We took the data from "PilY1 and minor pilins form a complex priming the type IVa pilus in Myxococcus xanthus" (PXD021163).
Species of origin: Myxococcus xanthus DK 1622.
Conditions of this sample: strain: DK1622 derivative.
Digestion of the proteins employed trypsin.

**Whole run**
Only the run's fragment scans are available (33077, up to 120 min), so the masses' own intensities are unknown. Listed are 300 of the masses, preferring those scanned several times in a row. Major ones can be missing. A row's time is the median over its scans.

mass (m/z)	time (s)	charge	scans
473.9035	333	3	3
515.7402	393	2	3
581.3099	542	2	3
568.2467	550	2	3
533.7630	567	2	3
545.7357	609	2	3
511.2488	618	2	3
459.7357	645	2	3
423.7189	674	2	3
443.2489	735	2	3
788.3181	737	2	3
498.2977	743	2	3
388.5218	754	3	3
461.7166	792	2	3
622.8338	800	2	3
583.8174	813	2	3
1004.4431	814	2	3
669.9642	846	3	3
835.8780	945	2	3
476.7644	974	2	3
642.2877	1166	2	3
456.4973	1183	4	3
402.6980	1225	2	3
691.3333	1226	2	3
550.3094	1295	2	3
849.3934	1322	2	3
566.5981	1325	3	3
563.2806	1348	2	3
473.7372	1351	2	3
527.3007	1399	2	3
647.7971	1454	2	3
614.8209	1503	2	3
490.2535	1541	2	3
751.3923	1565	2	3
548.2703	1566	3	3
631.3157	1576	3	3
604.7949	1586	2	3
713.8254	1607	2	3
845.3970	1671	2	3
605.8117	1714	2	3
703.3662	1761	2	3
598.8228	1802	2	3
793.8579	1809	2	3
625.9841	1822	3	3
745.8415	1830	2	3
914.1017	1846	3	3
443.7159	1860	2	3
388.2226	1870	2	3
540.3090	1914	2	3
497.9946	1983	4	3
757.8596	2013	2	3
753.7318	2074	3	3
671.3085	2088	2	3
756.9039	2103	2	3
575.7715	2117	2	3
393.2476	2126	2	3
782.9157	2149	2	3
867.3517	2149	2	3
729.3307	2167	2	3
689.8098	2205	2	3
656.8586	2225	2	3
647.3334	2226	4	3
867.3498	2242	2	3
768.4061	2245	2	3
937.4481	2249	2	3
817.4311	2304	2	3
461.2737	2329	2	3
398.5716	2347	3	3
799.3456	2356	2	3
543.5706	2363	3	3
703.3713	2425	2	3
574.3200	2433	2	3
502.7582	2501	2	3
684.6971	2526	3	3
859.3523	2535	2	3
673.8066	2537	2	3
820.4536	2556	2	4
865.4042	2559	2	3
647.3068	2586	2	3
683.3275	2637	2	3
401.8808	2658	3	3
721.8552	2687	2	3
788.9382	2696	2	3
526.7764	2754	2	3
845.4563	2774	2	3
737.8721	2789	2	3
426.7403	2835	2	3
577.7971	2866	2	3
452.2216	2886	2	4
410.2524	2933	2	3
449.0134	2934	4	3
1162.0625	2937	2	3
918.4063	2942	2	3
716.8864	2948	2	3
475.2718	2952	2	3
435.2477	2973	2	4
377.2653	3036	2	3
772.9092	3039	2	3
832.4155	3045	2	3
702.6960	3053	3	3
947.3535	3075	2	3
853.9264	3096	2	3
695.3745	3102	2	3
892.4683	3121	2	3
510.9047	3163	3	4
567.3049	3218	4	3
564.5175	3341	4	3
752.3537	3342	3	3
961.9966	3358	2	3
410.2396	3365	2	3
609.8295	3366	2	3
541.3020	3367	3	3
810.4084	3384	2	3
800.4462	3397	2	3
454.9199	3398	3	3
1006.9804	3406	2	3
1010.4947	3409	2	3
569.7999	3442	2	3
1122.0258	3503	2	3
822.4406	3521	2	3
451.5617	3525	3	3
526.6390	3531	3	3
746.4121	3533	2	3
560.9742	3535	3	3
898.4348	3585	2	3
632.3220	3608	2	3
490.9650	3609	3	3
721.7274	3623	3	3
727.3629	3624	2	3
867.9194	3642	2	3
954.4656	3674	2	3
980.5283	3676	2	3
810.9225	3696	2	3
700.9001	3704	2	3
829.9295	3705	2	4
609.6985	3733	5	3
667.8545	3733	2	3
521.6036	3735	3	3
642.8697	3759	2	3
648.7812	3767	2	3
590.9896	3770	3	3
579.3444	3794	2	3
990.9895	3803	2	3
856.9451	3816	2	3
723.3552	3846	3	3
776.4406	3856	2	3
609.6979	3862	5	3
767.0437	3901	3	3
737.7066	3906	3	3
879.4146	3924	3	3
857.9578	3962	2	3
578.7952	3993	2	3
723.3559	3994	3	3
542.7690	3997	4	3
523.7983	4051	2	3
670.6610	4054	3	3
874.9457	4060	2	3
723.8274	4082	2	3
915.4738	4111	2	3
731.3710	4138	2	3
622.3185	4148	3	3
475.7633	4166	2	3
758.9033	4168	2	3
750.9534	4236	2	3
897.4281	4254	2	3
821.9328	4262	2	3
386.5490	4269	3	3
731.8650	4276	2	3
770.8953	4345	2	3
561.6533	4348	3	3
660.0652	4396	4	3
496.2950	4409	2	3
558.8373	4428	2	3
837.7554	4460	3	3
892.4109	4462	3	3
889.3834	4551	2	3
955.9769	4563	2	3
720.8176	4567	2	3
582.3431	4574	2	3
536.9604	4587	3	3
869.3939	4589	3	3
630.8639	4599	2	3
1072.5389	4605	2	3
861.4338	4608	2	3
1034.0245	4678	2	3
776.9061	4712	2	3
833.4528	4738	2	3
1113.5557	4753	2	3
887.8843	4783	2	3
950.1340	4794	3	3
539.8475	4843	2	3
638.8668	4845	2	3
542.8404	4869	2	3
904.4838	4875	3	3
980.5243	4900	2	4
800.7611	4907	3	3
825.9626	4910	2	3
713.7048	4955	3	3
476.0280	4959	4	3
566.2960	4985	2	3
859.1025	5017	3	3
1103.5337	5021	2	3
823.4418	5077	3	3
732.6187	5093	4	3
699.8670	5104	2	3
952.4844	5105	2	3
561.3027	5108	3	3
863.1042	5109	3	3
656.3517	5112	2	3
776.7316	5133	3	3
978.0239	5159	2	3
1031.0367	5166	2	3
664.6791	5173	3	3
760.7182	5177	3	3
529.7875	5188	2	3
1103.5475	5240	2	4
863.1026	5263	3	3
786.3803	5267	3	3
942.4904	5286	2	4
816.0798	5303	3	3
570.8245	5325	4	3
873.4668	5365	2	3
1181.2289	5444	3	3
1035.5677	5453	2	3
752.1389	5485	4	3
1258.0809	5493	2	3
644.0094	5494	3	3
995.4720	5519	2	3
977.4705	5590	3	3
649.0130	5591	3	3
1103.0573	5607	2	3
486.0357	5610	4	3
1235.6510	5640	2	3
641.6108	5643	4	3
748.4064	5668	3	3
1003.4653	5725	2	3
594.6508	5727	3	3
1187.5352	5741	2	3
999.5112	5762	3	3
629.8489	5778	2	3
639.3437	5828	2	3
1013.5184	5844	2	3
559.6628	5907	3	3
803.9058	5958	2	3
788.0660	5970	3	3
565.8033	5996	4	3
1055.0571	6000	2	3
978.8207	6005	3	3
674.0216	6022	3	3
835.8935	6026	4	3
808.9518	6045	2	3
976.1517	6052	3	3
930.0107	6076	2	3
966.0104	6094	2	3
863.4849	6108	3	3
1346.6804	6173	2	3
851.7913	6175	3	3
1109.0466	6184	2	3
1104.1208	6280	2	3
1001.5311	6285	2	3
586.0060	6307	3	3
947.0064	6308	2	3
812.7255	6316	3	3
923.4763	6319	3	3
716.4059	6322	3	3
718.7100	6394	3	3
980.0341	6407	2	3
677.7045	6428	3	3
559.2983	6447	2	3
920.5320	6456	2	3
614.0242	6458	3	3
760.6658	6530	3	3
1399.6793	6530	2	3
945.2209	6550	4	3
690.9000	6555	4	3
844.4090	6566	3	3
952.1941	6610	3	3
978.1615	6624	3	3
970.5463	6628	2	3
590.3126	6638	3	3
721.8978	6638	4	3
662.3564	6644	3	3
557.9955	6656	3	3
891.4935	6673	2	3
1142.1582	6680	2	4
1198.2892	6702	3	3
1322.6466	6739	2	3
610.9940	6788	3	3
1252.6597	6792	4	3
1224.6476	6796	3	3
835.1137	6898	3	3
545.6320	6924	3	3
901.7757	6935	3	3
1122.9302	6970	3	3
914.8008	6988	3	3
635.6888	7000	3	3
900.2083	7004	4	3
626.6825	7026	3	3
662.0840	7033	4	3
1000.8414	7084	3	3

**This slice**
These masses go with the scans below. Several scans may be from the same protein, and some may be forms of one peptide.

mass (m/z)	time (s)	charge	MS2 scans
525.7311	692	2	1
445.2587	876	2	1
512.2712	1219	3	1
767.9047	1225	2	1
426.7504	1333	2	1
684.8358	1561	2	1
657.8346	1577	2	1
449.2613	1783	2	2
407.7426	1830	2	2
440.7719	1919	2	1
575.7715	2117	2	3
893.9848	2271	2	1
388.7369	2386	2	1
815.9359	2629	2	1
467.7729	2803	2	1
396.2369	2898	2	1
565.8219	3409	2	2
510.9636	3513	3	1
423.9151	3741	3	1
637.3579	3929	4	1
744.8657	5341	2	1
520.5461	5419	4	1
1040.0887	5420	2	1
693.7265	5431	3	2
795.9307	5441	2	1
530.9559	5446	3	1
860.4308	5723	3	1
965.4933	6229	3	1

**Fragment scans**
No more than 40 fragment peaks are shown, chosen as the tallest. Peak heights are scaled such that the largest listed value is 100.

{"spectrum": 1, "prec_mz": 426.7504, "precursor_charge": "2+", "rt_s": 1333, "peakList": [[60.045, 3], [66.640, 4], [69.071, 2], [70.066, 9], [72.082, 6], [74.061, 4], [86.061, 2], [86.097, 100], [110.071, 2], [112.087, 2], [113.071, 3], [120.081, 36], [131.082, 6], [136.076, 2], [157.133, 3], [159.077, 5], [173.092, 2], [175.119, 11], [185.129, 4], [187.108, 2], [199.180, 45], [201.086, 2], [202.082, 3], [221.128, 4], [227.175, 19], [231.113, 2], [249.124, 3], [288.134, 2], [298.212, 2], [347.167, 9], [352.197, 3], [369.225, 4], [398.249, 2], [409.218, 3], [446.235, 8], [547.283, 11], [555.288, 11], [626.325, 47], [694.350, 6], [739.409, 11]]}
Peak identities:
175.119 y1 +R
369.225 y3 +PP
555.288 y5 +EG
626.325 y6 +A
739.409 y7 +L
227.175 b2 +IL
298.212 b3 +A
352.197 y3-NH3
409.218 y4-NH3
199.180 a2
157.133 int(LA-CO)
173.092 int(AE-CO)
185.129 int(LA)
201.086 int(AE)
70.066 imm(P)
86.097 imm(L/I)
112.087 imm(R-NH3)
Best hit: ILAEGPPR
Certainty: 80%
Lower-ranked matches: LLAEGPPR 15%

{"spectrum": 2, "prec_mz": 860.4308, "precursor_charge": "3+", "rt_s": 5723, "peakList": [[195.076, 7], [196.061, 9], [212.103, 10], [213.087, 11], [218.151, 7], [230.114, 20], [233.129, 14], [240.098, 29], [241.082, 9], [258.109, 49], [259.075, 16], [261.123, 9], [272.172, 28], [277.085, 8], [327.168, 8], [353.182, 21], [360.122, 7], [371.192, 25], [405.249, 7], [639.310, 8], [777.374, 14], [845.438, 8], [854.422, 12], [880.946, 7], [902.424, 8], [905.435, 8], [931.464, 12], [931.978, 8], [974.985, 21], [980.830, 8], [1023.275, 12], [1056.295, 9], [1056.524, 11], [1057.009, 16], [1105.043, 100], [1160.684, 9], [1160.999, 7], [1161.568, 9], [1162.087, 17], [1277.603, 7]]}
Peak identities:
272.172 y2 +PR
1277.603 y10
639.310 y10^2+
880.946 y15^2+
931.464 y16^2+ +T
974.985 y17^2+ +S
1056.524 y18^2+ +Y
1105.043 y19^2+ +P
258.109 b2 +QE
371.192 b3 +I
240.098 b2-H2O
241.082 b2-NH3
353.182 b3-H2O
230.114 a2
854.422 precursor-H2O^3+
233.129 int(PY-CO)
261.123 int(PY)
Best hit: QEIPYSTAVVVDIFDESEREPR
Certainty: 90%

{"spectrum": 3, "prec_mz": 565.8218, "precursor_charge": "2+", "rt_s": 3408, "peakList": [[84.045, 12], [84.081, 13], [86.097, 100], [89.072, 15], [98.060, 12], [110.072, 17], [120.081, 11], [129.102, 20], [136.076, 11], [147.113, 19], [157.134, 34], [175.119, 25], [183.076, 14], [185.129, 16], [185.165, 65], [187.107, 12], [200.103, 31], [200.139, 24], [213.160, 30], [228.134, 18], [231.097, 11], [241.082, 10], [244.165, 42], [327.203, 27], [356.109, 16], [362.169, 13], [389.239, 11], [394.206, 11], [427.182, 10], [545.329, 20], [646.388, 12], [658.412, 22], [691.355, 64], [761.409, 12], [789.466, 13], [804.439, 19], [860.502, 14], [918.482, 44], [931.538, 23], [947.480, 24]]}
Peak identities:
175.119 y1 +R
691.355 y7
804.439 y8 +I
918.482 y9 +N
213.160 b2 +VI
327.203 b3 +N
394.206 y8-NH3^2+
185.165 a2
200.139 int(IN-CO)
228.134 int(IN)
86.097 imm(L/I)
Best hit: VINIGSMAAVR
Certainty: 90%

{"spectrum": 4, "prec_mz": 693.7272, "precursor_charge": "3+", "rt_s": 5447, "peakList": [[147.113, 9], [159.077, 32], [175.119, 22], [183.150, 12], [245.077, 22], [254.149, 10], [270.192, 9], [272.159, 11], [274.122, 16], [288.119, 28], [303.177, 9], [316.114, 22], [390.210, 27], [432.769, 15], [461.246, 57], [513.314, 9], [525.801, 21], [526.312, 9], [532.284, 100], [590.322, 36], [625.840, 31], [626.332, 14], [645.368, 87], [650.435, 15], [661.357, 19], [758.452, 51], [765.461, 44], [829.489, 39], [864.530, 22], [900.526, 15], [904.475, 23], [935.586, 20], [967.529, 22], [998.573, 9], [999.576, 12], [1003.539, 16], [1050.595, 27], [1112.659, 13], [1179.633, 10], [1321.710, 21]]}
Peak identities:
175.119 y1 +R
303.177 y2 +Q
390.210 y3 +S
461.246 y4 +A
532.284 y5 +A
645.368 y6 +I
758.452 y7 +L
829.489 y8 +A
900.526 y9 +A
270.192 b2 +IR
650.435 b6
765.461 b7 +D
864.530 b8 +V
432.769 b8^2+
1050.595 b10 +AD
525.801 b10^2+
1179.633 b11 +E
590.322 b11^2+
625.840 b12^2+ +A
1321.710 b13 +A
661.357 b13^2+
159.077 int(AS)
245.077 int(DE)
316.114 int(ADE)
Best hit: IRPLAVDVADEAALIAASQR
Certainty: 90%

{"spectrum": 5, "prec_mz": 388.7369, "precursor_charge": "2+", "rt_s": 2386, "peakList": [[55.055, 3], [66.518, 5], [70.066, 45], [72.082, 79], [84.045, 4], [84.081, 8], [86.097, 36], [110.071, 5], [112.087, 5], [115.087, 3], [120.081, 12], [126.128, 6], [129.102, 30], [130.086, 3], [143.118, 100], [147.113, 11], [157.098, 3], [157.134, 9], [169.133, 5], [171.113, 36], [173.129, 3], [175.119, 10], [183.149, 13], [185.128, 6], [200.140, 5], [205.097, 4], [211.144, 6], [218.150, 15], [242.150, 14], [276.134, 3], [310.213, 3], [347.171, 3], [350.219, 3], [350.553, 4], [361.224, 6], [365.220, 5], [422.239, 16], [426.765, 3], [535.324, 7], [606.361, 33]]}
Peak identities:
147.113 y1 +K
218.150 y2 +A
365.220 y3 +F
422.239 y4 +G
535.324 y5 +L
606.361 y6 +A
171.113 b2 +AV
242.150 b3 +A
129.102 y1-H2O
130.086 y1-NH3
200.140 y2-H2O
143.118 a2
157.134 int(AL-CO)
185.128 int(AL)
205.097 int(GF)
276.134 int(GFA)
72.082 imm(V)
84.081 imm(K-NH3)
86.097 imm(L/I)
120.081 imm(F)
Best hit: AVALGFAK
Certainty: 99%

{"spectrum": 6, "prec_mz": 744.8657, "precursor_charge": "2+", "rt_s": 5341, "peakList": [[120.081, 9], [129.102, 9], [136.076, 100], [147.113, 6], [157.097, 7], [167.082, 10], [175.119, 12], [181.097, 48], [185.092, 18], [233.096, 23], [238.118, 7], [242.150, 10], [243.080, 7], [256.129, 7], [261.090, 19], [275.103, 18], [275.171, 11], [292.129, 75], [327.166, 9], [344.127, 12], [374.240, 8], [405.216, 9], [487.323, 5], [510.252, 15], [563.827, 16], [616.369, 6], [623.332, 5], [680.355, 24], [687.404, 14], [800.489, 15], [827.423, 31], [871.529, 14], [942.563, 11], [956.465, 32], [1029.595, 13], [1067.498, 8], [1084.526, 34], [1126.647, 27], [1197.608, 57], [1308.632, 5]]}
Peak identities:
175.119 y1 +R
510.252 y4 +GFM
623.332 y5 +L
680.355 y6 +G
827.423 y7 +F
956.465 y8 +E
1084.526 y9 +Q
1197.608 y10 +L
292.129 b2 +YQ
405.216 b3 +L
1067.498 y9-NH3
1308.632 y11-NH3
275.103 b2-NH3
242.150 int(QL)
120.081 imm(F)
136.076 imm(Y)
Best hit: YQLQEFGLGFMR
Certainty: 99%

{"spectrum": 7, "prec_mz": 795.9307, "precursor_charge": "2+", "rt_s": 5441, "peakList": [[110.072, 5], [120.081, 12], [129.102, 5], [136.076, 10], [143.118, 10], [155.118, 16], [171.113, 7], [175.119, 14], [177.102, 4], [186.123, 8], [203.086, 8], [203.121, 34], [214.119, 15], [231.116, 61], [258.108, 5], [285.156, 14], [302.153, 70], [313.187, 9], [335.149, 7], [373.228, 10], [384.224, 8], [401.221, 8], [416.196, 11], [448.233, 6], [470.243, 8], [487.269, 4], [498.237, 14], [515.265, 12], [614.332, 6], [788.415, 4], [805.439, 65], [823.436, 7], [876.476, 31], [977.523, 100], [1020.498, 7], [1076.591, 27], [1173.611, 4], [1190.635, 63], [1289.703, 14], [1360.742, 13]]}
Peak identities:
175.119 y1 +R
335.149 y2 +C(cam)
448.233 y3 +L
805.439 y6 +PFL
876.476 y7 +A
977.523 y8 +T
1076.591 y9 +V
1190.635 y10 +N
1289.703 y11 +V
1360.742 y12 +A
231.116 b2 +VM
302.153 b3 +A
401.221 b4 +V
515.265 b5 +N
614.332 b6 +V
788.415 y6-NH3
1173.611 y10-NH3
498.237 b5-NH3
203.121 a2
373.228 a4
487.269 a5
143.118 int(AV-CO)
171.113 int(AV)
186.123 int(VN-CO)
203.086 int(MA)
214.119 int(VN)
285.156 int(AVN)
313.187 int(VNV)
384.224 int(AVNV)
416.196 int(MAVN)
120.081 imm(F)
Best hit: VMAVNVTAPFLLC(cam)R
Certainty: 99%

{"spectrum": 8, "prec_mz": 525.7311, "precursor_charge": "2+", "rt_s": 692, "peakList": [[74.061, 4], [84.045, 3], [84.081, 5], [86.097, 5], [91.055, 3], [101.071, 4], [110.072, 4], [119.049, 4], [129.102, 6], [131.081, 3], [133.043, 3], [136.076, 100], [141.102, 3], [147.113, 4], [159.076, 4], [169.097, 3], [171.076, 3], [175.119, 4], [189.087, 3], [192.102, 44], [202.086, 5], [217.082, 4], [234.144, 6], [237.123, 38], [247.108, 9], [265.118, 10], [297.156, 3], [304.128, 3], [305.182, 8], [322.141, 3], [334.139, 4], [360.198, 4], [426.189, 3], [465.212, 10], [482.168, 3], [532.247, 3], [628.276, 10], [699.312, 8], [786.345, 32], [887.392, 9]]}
Peak identities:
147.113 y1 +K
234.144 y2 +S
305.182 y3 +A
465.212 y4 +C(cam)
628.276 y5 +Y
699.312 y6 +A
786.345 y7 +S
887.392 y8 +T
265.118 b2 +YT
129.102 y1-H2O
247.108 b2-H2O
334.139 b3-H2O
237.123 a2
131.081 int(SA-CO)
159.076 int(SA)
171.076 int(TS-H2O)
189.087 int(TS)
304.128 int(SAY-H2O)
322.141 int(SAY)
482.168 int(SAYC(cam))
74.061 imm(T)
84.081 imm(K-NH3)
133.043 imm(C(cam))
136.076 imm(Y)
Best hit: YTSAYC(cam)ASK
Certainty: 99%

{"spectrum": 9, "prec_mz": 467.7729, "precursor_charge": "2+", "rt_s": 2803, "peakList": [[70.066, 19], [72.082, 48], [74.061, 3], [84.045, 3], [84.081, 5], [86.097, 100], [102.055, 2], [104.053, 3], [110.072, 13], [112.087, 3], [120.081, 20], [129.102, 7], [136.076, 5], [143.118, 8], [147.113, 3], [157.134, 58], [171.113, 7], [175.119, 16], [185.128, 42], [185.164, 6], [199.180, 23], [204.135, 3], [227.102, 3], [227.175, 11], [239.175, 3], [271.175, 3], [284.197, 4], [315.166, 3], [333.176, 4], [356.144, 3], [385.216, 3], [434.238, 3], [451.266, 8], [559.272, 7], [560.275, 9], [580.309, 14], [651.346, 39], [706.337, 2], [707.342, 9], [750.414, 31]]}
Peak identities:
175.119 y1 +R
451.266 y3 +YI
580.309 y4 +E
651.346 y5 +A
750.414 y6 +V
185.128 b2 +AL
284.197 b3 +V
271.175 y2-NH3
434.238 y3-NH3
157.134 a2
143.118 int(VA-CO)
171.113 int(VA)
72.082 imm(V)
84.045 imm(E-H2O)
86.097 imm(L/I)
102.055 imm(E)
112.087 imm(R-NH3)
136.076 imm(Y)
Best hit: ALVAEYIR
Certainty: 99%

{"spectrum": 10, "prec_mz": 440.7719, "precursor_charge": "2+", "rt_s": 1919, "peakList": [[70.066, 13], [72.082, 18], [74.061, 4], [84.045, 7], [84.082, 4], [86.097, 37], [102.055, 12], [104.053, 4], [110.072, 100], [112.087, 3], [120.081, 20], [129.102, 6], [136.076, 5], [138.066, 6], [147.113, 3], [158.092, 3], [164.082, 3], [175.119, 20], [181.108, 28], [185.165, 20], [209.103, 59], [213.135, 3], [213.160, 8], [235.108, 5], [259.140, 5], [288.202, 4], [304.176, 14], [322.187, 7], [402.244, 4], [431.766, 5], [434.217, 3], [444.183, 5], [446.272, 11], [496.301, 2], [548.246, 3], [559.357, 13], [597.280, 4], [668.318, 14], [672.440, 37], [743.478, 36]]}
Peak identities:
175.119 y1 +R
446.272 y4 +GLT
559.357 y5 +L
672.440 y6 +L
743.478 y7 +A
209.103 b2 +HA
322.187 b3 +L
158.092 y1-NH3
259.140 y2-NH3
304.176 b3-H2O
181.108 a2
431.766 precursor-H2O^2+
74.061 imm(T)
86.097 imm(L/I)
110.072 imm(H)
112.087 imm(R-NH3)
Best hit: HALLGLTR
Certainty: 99%

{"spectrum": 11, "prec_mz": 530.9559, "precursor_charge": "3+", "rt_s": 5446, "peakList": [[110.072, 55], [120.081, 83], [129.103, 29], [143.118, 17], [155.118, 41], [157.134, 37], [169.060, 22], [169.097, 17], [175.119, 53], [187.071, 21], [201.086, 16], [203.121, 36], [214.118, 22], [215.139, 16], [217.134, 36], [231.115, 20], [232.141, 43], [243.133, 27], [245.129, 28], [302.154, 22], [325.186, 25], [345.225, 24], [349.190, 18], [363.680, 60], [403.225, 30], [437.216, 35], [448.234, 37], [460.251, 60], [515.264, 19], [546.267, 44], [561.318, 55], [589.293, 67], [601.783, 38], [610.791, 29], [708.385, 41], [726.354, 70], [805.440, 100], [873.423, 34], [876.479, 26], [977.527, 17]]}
Same neutral mass as scan 7, in a different charge state and at about the same time. The peaks in common include that scan's b2, b3, b5, y1, y3, y6, y7 and y8.
Peak identities:
175.119 y1 +R
448.234 y3 +LC(cam)
561.318 y4 +L
708.385 y5 +F
805.440 y6 +P
403.225 y6^2+
876.479 y7 +A
977.527 y8 +T
231.115 b2 +VM
302.154 b3 +A
515.264 b5 +VN
203.121 a2
120.081 imm(F)
Best hit: VMAVNVTAPFLLC(cam)R
Certainty: 99%
Another precursor seems to contribute: EGALEAFFHEVEGR, charge 3, m/z 530.92; its peaks: b2 187.071, y2 232.141, y4 460.251, y5 589.293, y6 726.354, y7 873.423

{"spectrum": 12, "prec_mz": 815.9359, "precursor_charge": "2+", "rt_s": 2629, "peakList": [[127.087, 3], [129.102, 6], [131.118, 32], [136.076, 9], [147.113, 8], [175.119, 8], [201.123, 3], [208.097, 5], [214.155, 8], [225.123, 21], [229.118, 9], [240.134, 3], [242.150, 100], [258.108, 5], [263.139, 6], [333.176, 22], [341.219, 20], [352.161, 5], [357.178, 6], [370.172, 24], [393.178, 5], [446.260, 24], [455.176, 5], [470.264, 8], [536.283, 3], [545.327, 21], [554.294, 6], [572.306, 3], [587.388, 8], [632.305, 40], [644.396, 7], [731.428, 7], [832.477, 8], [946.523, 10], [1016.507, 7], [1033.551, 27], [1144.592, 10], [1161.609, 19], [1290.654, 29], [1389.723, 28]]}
Peak identities:
147.113 y1 +K
333.176 y3 +GE
446.260 y4 +L
545.327 y5 +V
644.396 y6 +V
731.428 y7 +S
832.477 y8 +T
946.523 y9 +N
1033.551 y10 +S
1161.609 y11 +Q
1290.654 y12 +E
1389.723 y13 +V
242.150 b2 +LQ
341.219 b3 +V
470.264 b4 +E
129.102 y1-H2O
1144.592 y11-NH3
572.306 y11-H2O^2+
225.123 b2-NH3
214.155 a2
201.123 int(VE-CO)
229.118 int(VE)
258.108 int(EQ)
357.178 int(QVE)
Best hit: LQVEQSNTSVVLGEK
Certainty: 99%

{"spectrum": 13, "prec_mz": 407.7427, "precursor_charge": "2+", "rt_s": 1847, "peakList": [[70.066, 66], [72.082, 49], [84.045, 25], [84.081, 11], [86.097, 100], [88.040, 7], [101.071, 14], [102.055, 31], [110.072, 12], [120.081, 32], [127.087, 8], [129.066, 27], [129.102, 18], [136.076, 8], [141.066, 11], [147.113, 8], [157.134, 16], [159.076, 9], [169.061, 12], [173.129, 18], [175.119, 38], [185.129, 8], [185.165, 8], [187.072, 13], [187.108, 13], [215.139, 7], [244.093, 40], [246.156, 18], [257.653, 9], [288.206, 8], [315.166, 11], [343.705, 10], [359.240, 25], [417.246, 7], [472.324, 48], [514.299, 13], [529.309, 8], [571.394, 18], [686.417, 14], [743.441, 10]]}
Peak identities:
175.119 y1 +R
246.156 y2 +A
359.240 y3 +L
472.324 y4 +L
571.394 y5 +V
686.417 y6 +D
743.441 y7 +G
129.066 b2 +AG
244.093 b3 +D
101.071 a2
157.134 int(LA-CO)
185.129 int(LA)
72.082 imm(V)
86.097 imm(L/I)
88.040 imm(D)
Best hit: AGDVLLAR
Certainty: 99%

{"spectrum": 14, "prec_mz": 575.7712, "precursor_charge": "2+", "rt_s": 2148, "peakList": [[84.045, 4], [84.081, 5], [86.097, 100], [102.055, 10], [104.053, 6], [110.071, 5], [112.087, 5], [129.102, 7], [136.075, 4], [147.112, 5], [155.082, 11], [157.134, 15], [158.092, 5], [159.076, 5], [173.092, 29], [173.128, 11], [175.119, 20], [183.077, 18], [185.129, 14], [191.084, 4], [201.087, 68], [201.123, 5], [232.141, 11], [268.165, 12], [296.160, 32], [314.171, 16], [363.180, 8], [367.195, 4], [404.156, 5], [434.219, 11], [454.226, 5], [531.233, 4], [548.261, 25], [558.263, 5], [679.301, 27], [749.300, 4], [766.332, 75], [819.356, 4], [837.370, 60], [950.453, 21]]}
Peak identities:
175.119 y1 +R
232.141 y2 +G
363.180 y3 +M
434.219 y4 +A
548.261 y5 +N
679.301 y6 +M
766.332 y7 +S
837.370 y8 +A
950.453 y9 +L
201.087 b2 +EA
314.171 b3 +L
158.092 y1-NH3
531.233 y5-NH3
749.300 y7-NH3
819.356 y8-H2O
183.077 b2-H2O
296.160 b3-H2O
367.195 b4-H2O
454.226 b5-H2O
102.055 a1
173.092 a2
157.134 int(AL-CO)
159.076 int(AS)
185.129 int(AL)
404.156 int(ASMN)
84.045 imm(E-H2O)
86.097 imm(L/I)
104.053 imm(M)
112.087 imm(R-NH3)
Best hit: EALASMNAMGR
Certainty: 99%

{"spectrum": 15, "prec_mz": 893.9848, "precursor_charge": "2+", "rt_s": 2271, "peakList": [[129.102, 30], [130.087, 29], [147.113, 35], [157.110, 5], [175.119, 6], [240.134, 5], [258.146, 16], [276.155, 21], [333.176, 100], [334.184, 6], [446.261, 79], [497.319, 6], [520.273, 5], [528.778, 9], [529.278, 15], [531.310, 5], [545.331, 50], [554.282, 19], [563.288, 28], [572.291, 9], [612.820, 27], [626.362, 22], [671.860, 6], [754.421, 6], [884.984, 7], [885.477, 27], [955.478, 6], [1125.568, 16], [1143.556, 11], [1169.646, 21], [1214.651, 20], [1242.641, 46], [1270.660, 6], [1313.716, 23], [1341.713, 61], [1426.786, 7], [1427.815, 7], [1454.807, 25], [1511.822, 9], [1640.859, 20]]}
Compared with scan 12, the neutral mass is about 156.10 Da heavier. The peaks in common include that scan's y1, y3, y4 and y5. Shifted by that mass: that scan's b3 to 497.319 (b4 here), b4 to 626.362 (b5 here).
Peak identities:
147.113 y1 +K
276.155 y2 +E
333.176 y3 +G
446.261 y4 +L
545.331 y5 +V
497.319 b4
626.362 b5 +E
754.421 b6 +Q
528.778 b9^2+ +SNT
572.291 b10^2+ +S
1242.641 b11 +V
1341.713 b12 +V
1454.807 b13 +L
1511.822 b14 +G
1640.859 b15 +E
129.102 y1-H2O
130.087 y1-NH3
258.146 y2-H2O
1125.568 b10-H2O
563.288 b10-H2O^2+
612.820 b11-H2O^2+
1214.651 a11
1313.716 a12
884.984 precursor-H2O^2+
885.477 precursor-NH3^2+
Best hit: RLQVEQSNTSVVLGEK
Certainty: 99%

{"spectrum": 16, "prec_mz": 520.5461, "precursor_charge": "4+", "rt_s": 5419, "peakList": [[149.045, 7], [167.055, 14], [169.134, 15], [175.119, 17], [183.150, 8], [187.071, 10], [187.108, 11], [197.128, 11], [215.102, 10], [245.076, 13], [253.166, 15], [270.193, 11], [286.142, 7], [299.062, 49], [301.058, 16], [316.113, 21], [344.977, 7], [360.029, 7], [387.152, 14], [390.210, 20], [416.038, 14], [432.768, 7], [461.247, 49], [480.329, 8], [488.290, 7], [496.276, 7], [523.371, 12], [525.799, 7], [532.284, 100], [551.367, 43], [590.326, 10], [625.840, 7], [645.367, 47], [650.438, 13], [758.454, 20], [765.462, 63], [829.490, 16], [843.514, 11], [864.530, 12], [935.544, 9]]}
The same neutral mass as scan 4, in a different charge state and at about the same time. The peaks in common include scan 4's b12^2+, y1, y3, y4, y5, y6, y7 and y8.
Peak identities:
175.119 y1 +R
390.210 y3 +SQ
461.247 y4 +A
532.284 y5 +A
645.367 y6 +I
758.454 y7 +L
829.490 y8 +A
270.193 b2 +IR
480.329 b4 +PL
551.367 b5 +A
650.438 b6 +V
765.462 b7 +D
864.530 b8 +V
432.768 b8^2+
525.799 b10^2+ +AD
590.326 b11^2+ +E
625.840 b12^2+ +A
253.166 b2-NH3
523.371 a5
187.071 int(AD)
187.108 int(VD-CO)
215.102 int(VD)
245.076 int(DE)
286.142 int(AVD)
316.113 int(ADE)
387.152 int(ADEA)
496.276 int(PLAVD)
Best hit: IRPLAVDVADEAALIAASQR
Certainty: 99%

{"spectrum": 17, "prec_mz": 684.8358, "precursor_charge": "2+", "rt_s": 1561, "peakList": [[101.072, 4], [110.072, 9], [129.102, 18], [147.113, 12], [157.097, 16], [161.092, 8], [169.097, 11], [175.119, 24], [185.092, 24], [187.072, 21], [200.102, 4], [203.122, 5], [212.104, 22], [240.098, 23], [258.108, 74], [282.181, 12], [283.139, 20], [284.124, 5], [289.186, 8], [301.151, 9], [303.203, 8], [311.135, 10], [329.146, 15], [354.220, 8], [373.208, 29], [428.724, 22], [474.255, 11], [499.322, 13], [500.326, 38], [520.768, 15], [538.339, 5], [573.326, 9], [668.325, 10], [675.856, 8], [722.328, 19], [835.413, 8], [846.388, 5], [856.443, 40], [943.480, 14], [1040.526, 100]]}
Peak identities:
147.113 y1 +K
373.208 y3 +PE
474.255 y4 +T
573.326 y5 +V
856.443 y8 +PAD
428.724 y8^2+
943.480 y9 +S
1040.526 y10 +P
520.768 y10^2+
187.072 b2 +EG
258.108 b3 +A
329.146 b4 +A
129.102 y1-H2O
240.098 b3-H2O
311.135 b4-H2O
301.151 a4
157.097 int(PS-CO)
169.097 int(AP)
185.092 int(PS)
200.102 int(GAA)
284.124 int(PAD)
Best hit: EGAAPSPADVTPEK
Certainty: 99%

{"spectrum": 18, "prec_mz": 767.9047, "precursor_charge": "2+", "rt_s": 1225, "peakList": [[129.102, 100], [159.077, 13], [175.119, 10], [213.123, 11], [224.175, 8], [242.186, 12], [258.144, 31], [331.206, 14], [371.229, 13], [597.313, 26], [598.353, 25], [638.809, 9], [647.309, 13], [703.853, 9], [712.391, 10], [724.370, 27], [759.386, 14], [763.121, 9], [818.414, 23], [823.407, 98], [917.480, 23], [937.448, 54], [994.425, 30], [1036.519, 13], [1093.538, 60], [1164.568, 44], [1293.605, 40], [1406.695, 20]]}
Peak identities:
175.119 y1 +R
331.206 y3 +VG
597.313 y5 +HE
823.407 y7 +PE
937.448 y8 +N
1036.519 y9 +V
1093.538 y10 +G
1164.568 y11 +A
1293.605 y12 +E
647.309 y12^2+
1406.695 y13 +L
703.853 y13^2+
242.186 b2 +KL
371.229 b3 +E
598.353 b6 +AGV
712.391 b7 +N
638.809 y12-NH3^2+
224.175 b2-H2O
759.386 precursor-NH3^2+
Best hit: KLEAGVNPEHEVGR
Certainty: 99%

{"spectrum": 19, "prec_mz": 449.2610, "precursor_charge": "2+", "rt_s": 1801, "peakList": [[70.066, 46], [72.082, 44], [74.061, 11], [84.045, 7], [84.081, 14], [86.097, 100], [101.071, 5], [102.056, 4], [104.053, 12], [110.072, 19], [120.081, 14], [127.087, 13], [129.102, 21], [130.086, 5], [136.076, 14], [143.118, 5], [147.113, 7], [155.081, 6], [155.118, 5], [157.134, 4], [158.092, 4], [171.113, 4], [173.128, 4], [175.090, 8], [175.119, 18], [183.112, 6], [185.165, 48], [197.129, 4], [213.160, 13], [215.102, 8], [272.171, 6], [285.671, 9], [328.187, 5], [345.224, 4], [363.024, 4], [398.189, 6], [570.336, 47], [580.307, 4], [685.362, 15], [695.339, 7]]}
Peak identities:
175.119 y1 +R
345.224 y3 +LG
570.336 y5 +PQ
285.671 y5^2+
685.362 y6 +D
213.160 b2 +LV
328.187 b3 +D
158.092 y1-NH3
185.165 a2
143.118 int(LG-CO)
171.113 int(LG)
215.102 int(VD)
70.066 imm(P)
72.082 imm(V)
84.045 imm(Q-NH3)
86.097 imm(L/I)
101.071 imm(Q)
Best hit: LVDPQLGR
Certainty: 98%

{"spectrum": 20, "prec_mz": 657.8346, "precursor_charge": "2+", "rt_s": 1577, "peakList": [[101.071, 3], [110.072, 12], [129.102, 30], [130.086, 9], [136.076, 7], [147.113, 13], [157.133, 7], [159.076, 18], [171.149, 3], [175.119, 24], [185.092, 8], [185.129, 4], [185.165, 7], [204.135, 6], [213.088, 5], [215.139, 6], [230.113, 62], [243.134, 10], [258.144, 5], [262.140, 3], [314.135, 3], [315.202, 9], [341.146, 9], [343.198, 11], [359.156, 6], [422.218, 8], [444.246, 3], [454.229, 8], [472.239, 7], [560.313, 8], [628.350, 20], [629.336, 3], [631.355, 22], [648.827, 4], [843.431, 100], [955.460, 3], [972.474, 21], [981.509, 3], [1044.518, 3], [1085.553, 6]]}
Peak identities:
175.119 y1 +R
560.313 y6
631.355 y7 +A
843.431 y9 +PD
422.218 y9^2+
972.474 y10 +E
1085.553 y11 +L
159.076 b2 +TG
230.113 b3 +A
343.198 b4 +L
472.239 b5 +E
454.229 b5-H2O
315.202 a4
444.246 a5
648.827 precursor-H2O^2+
157.133 int(AL-CO)
185.092 int(PD-CO)
185.129 int(AL)
213.088 int(PD)
215.139 int(LE-CO)
243.134 int(LE)
258.144 int(GTV)
341.146 int(PDAG)
Best hit: TGALEPDAGGTVAR
Certainty: 99%

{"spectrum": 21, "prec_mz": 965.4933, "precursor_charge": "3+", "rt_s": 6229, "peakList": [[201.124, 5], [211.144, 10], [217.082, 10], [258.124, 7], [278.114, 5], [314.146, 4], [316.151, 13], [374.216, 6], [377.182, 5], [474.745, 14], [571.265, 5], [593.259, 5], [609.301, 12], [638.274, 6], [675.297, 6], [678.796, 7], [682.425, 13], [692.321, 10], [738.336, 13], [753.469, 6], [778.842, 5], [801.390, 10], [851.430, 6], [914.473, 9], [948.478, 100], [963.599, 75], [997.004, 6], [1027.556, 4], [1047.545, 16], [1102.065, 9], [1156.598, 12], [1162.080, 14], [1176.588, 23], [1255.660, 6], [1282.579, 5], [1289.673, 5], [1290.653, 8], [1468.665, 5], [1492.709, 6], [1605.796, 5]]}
Peak identities:
609.301 y5
738.336 y6 +E
851.430 y7 +L
948.478 y8 +P
474.745 y8^2+
1047.545 y9 +V
1176.588 y10 +E
1289.673 y11 +I
997.004 y18^2+
1102.065 y20^2+ +PI
217.082 b2 +TD
316.151 b3 +V
593.259 b5 +YN
692.321 b6 +V
1290.653 b12
1492.709 b14 +SD
1605.796 b15 +L
675.297 b6-NH3
211.144 int(PI)
278.114 int(YN)
377.182 int(VYN)
Best hit: TDVYNVPIHGPPSDLIEVPLESFAER
Certainty: 99%
Another precursor seems to contribute: AWANQPPTGLLYLWGLDEGGHAGDAGAR, charge 3, m/z 965.14; its peaks: b2 258.124, y4 374.216, b5 571.265, y14 1282.579, y15 1468.665

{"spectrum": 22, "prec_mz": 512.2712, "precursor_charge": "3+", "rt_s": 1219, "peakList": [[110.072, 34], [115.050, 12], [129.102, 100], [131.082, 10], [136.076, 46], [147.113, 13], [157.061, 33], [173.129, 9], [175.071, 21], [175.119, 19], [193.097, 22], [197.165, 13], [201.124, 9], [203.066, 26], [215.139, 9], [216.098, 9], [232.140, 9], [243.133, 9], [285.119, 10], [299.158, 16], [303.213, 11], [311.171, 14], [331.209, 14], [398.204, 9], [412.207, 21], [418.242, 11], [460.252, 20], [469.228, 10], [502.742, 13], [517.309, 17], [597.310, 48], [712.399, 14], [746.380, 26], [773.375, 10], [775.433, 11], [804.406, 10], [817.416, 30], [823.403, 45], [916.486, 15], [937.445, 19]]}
Same neutral mass as scan 18, in a different charge state and at about the same time. The peaks in common include that scan's b7, y1, y3, y5, y7 and y8.
Peak identities:
175.119 y1 +R
232.140 y2 +G
331.209 y3 +V
460.252 y4 +E
597.310 y5 +H
299.158 y5^2+
823.403 y7 +PE
412.207 y7^2+
937.445 y8 +N
469.228 y8^2+
712.399 b7
311.171 int(VNP)
110.072 imm(H)
Best hit: KLEAGVNPEHEVGR
Certainty: 99%

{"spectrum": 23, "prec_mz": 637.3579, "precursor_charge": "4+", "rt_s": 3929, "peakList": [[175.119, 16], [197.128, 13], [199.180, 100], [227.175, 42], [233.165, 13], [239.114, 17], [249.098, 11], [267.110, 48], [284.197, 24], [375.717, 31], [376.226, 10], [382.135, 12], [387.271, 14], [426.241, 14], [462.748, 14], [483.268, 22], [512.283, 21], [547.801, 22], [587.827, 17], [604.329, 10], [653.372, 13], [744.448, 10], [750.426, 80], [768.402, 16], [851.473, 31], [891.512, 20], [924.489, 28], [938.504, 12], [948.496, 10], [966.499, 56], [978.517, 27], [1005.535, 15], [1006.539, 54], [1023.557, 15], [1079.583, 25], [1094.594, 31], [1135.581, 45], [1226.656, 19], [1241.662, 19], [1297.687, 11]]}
Peak identities:
483.268 y4
653.372 y6 +GI
750.426 y7 +P
375.717 y7^2+
851.473 y8 +T
426.241 y8^2+
966.499 y9 +D
1079.583 y10 +I
1226.656 y11 +F
1297.687 y12 +A
227.175 b2 +IL
284.197 b3 +G
948.496 y9-H2O
199.180 a2
Best hit: ILGVVTRPEGQVAFIDTPGIHQAK
Certainty: 90%

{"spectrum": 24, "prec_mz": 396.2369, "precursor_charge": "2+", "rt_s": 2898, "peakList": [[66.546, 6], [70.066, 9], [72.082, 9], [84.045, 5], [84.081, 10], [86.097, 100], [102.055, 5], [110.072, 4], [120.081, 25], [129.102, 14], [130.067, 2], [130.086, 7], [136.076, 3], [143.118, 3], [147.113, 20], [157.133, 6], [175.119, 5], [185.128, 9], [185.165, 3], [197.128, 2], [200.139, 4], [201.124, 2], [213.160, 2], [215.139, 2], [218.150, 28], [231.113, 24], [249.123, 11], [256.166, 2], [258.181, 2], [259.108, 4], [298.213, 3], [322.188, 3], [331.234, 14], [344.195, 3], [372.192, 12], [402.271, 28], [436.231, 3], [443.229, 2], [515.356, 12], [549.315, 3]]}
Peak identities:
147.113 y1 +K
218.150 y2 +A
331.234 y3 +L
402.271 y4 +A
515.356 y5 +L
258.181 y5^2+
129.102 y1-H2O
130.086 y1-NH3
200.139 y2-H2O
201.124 y2-NH3
259.108 b2-H2O
372.192 b3-H2O
443.229 b4-H2O
102.055 a1
249.123 a2
157.133 int(LA-CO)
185.128 int(LA)
256.166 int(ALA)
298.213 int(LAL)
84.045 imm(E-H2O)
84.081 imm(K-NH3)
86.097 imm(L/I)
120.081 imm(F)
Best hit: EFLALAK
Certainty: 99%

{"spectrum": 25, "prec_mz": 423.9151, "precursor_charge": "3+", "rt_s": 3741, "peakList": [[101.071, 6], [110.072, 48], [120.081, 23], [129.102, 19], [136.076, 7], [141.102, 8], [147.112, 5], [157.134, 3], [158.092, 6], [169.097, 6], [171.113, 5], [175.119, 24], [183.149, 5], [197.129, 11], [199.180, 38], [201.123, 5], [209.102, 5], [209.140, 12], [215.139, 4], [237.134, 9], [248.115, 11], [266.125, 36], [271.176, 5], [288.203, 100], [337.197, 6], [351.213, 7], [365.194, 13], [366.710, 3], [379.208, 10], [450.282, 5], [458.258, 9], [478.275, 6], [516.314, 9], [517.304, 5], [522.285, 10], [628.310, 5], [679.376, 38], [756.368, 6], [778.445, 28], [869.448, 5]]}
Peak identities:
175.119 y1 +R
288.203 y2 +L
516.314 y4 +LD
679.376 y5 +Y
778.445 y6 +V
458.258 y7^2+ +H
522.285 y9^2+ +GA
158.092 y1-NH3
271.176 y2-NH3
199.180 a2
171.113 int(LG)
209.102 int(AH)
209.140 int(HV-CO)
237.134 int(HV)
266.125 int(GAH)
365.194 int(GAHV)
379.208 int(LGAH)
110.072 imm(H)
136.076 imm(Y)
Best hit: LLGAHVYLDLR
Certainty: 99%

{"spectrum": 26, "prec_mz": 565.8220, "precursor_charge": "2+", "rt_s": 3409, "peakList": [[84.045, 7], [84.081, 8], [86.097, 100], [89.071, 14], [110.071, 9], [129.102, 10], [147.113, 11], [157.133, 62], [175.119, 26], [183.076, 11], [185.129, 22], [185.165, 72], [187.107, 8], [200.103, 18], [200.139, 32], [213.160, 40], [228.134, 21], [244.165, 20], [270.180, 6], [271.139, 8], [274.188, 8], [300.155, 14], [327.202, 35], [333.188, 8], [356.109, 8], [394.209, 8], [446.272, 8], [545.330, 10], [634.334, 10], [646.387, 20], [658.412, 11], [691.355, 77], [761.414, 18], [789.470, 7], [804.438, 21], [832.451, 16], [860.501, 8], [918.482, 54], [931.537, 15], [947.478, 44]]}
The same precursor as scan 3 and at about the same time. Recurring here: scan 3's b2, b3, y1, y7, y8 and y9.
Peak identities:
175.119 y1 +R
274.188 y2 +V
634.334 y6
691.355 y7 +G
804.438 y8 +I
918.482 y9 +N
213.160 b2 +VI
327.202 b3 +N
394.209 y8-NH3^2+
185.165 a2
200.139 int(IN-CO)
228.134 int(IN)
86.097 imm(L/I)
Best hit: VINIGSMAAVR
Certainty: 99%

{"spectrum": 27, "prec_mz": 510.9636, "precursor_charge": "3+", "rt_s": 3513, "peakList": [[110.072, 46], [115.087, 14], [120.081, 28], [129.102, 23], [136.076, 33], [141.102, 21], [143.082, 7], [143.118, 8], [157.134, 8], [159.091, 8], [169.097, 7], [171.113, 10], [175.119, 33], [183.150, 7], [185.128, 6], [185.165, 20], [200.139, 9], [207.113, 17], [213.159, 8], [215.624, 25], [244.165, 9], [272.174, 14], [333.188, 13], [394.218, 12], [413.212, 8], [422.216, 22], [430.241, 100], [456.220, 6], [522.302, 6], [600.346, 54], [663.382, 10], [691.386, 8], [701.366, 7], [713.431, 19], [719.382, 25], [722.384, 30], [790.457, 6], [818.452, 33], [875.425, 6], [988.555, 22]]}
Peak identities:
175.119 y1 +R
333.188 y3 +TG
430.241 y4 +P
215.624 y4^2+
600.346 y6 +GL
713.431 y7 +L
143.082 b2 +AA
422.216 b5 +AAH
719.382 b8 +PSL
818.452 b9 +V
988.555 b11 +LG
413.212 y4-NH3
207.113 y4-NH3^2+
115.087 a2
394.218 a5
691.386 a8
790.457 a9
143.118 int(LG-CO)
171.113 int(LG)
185.165 int(LV-CO)
213.159 int(LV)
110.072 imm(H)
Best hit: AAAAHPSLVLGLPTGR
Certainty: 99%

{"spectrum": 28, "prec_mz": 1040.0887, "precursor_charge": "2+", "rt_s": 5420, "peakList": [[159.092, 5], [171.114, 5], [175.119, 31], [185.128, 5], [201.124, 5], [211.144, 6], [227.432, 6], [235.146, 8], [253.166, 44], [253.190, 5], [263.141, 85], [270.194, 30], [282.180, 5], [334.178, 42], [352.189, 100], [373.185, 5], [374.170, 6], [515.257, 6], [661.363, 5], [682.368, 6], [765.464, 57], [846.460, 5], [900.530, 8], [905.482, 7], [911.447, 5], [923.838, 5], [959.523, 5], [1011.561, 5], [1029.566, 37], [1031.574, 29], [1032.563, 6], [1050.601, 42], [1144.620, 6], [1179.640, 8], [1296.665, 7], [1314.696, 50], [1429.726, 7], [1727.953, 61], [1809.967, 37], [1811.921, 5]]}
Same neutral mass as scan 4, in a different charge state and at about the same time. The peaks in common include scan 4's b2, b7, b10, b11, b13^2+, y1 and y9.
Peak identities:
175.119 y1 +R
900.530 y9
1029.566 y10 +E
1314.696 y13 +VAD
1429.726 y14 +D
1809.967 y18
905.482 y18^2+
270.194 b2 +IR
765.464 b7
1050.601 b10 +VAD
1179.640 b11 +E
661.363 b13^2+ +AA
373.185 y3-NH3
515.257 y5-NH3
1011.561 y10-H2O
1296.665 y13-H2O
253.166 b2-NH3
1032.563 b10-H2O
1031.574 precursor-NH3^2+
171.114 int(AV)
185.128 int(LA)
211.144 int(PL)
282.180 int(PLA)
Best hit: IRPLAVDVADEAALIAASQR
Certainty: 90%

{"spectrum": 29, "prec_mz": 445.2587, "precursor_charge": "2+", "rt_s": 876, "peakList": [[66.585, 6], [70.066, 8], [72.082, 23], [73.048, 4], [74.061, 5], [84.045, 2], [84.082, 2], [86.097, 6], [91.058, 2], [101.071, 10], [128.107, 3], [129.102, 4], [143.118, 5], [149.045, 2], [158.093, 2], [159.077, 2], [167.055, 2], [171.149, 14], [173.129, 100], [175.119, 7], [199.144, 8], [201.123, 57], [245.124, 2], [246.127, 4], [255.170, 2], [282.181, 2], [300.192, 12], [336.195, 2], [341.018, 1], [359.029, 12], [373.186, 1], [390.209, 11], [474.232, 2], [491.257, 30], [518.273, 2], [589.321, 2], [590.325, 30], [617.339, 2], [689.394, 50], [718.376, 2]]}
Peak identities:
175.119 y1 +R
390.209 y4 +GAS
491.257 y5 +T
590.325 y6 +V
689.394 y7 +V
201.123 b2 +TV
300.192 b3 +V
158.093 y1-NH3
245.124 y2-NH3
373.186 y4-NH3
474.232 y5-NH3
336.195 y7-H2O^2+
282.181 b3-H2O
74.061 a1
173.129 a2
159.077 int(TG)
171.149 int(VV-CO)
199.144 int(VV)
72.082 imm(V)
Best hit: TVVVTGASR
Certainty: 99%

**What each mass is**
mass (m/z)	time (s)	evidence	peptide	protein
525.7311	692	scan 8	YTSAYC(cam)ASK	NAD-dependent epimerase/dehydratase family protein (Q1DCF0)
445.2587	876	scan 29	TVVVTGASR	NAD-dependent epimerase/dehydratase family protein (Q1DCF0)
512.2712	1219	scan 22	KLEAGVNPEHEVGR	Maltokinase (Q1D653)
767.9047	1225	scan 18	KLEAGVNPEHEVGR	Maltokinase (Q1D653)
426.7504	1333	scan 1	ILAEGPPR (I or L uncertain)	NAD-dependent epimerase/dehydratase family protein (Q1DCF0)
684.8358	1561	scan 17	EGAAPSPADVTPEK	encC
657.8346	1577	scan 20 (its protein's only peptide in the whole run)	TGALEPDAGGTVAR	FxsA-like protein (Q1D0W8) (rests on one peptide)
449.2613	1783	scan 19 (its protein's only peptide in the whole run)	LVDPQLGR	Uncharacterized protein (Q1D0W7) (rests on one peptide)
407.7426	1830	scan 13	AGDVLLAR	ygbF
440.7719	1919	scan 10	HALLGLTR	NAD-dependent epimerase/dehydratase family protein (Q1DCF0)
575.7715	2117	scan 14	EALASMNAMGR	NAD-dependent epimerase/dehydratase family protein (Q1DCF0)
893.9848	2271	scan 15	RLQVEQSNTSVVLGEK	Maltokinase (Q1D653)
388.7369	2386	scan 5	AVALGFAK	NAD-dependent epimerase/dehydratase family protein (Q1DCF0)
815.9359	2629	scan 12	LQVEQSNTSVVLGEK	Maltokinase (Q1D653)
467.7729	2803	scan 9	ALVAEYIR	era
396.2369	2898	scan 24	EFLALAK	ygbF
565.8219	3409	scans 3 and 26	VINIGSMAAVR	NAD-dependent epimerase/dehydratase family protein (Q1DCF0)
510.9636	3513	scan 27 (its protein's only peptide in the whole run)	AAAAHPSLVLGLPTGR	nagB (rests on one peptide)
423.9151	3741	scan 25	LLGAHVYLDLR	era
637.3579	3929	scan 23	ILGVVTRPEGQVAFIDTPGIHQAK	era
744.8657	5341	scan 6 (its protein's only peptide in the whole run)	YQLQEFGLGFMR	Glycerol acyltransferase (A0AAE6FXK1) (rests on one peptide)
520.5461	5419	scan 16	IRPLAVDVADEAALIAASQR	NAD-dependent epimerase/dehydratase family protein (Q1DCF0)
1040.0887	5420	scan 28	IRPLAVDVADEAALIAASQR	NAD-dependent epimerase/dehydratase family protein (Q1DCF0)
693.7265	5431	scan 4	IRPLAVDVADEAALIAASQR	NAD-dependent epimerase/dehydratase family protein (Q1DCF0)
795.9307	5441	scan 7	VMAVNVTAPFLLC(cam)R	NAD-dependent epimerase/dehydratase family protein (Q1DCF0)
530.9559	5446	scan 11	VMAVNVTAPFLLC(cam)R	NAD-dependent epimerase/dehydratase family protein (Q1DCF0)
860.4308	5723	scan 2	QEIPYSTAVVVDIFDESEREPR	era
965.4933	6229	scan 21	TDVYNVPIHGPPSDLIEVPLESFAER	peptidoglycan lytic exotransglycosylase (Q1CW02)

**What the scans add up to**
- Scans 1, 3, 4, 5, 7, 8, 10, 11, 14, 16, 26, 28 and 29: 9 peptides of NAD-dependent epimerase/dehydratase family protein (MXAN_1416, Q1DCF0). These scans cover residues 7-15, 20-27, 53-80, 105-118, 132-142, 146-162 and 208-218 of its 253 residues.
- Scans 2, 9, 23 and 25: 4 peptides of GTPase Era (era, Q1D5X6). These scans cover residues 48-71, 196-203, 212-233 and 284-294 of its 314 residues.
- Scans 12, 15, 18 and 22: 3 peptides of Maltokinase (MXAN_3683, Q1D653). These scans cover residues 124-139 and 147-160 of its 444 residues.
- Scans 13 and 24: 2 peptides of Tol-pal system protein YbgF (ygbF, Q1D227). These scans cover residues 193-199 and 204-211 of its 323 residues.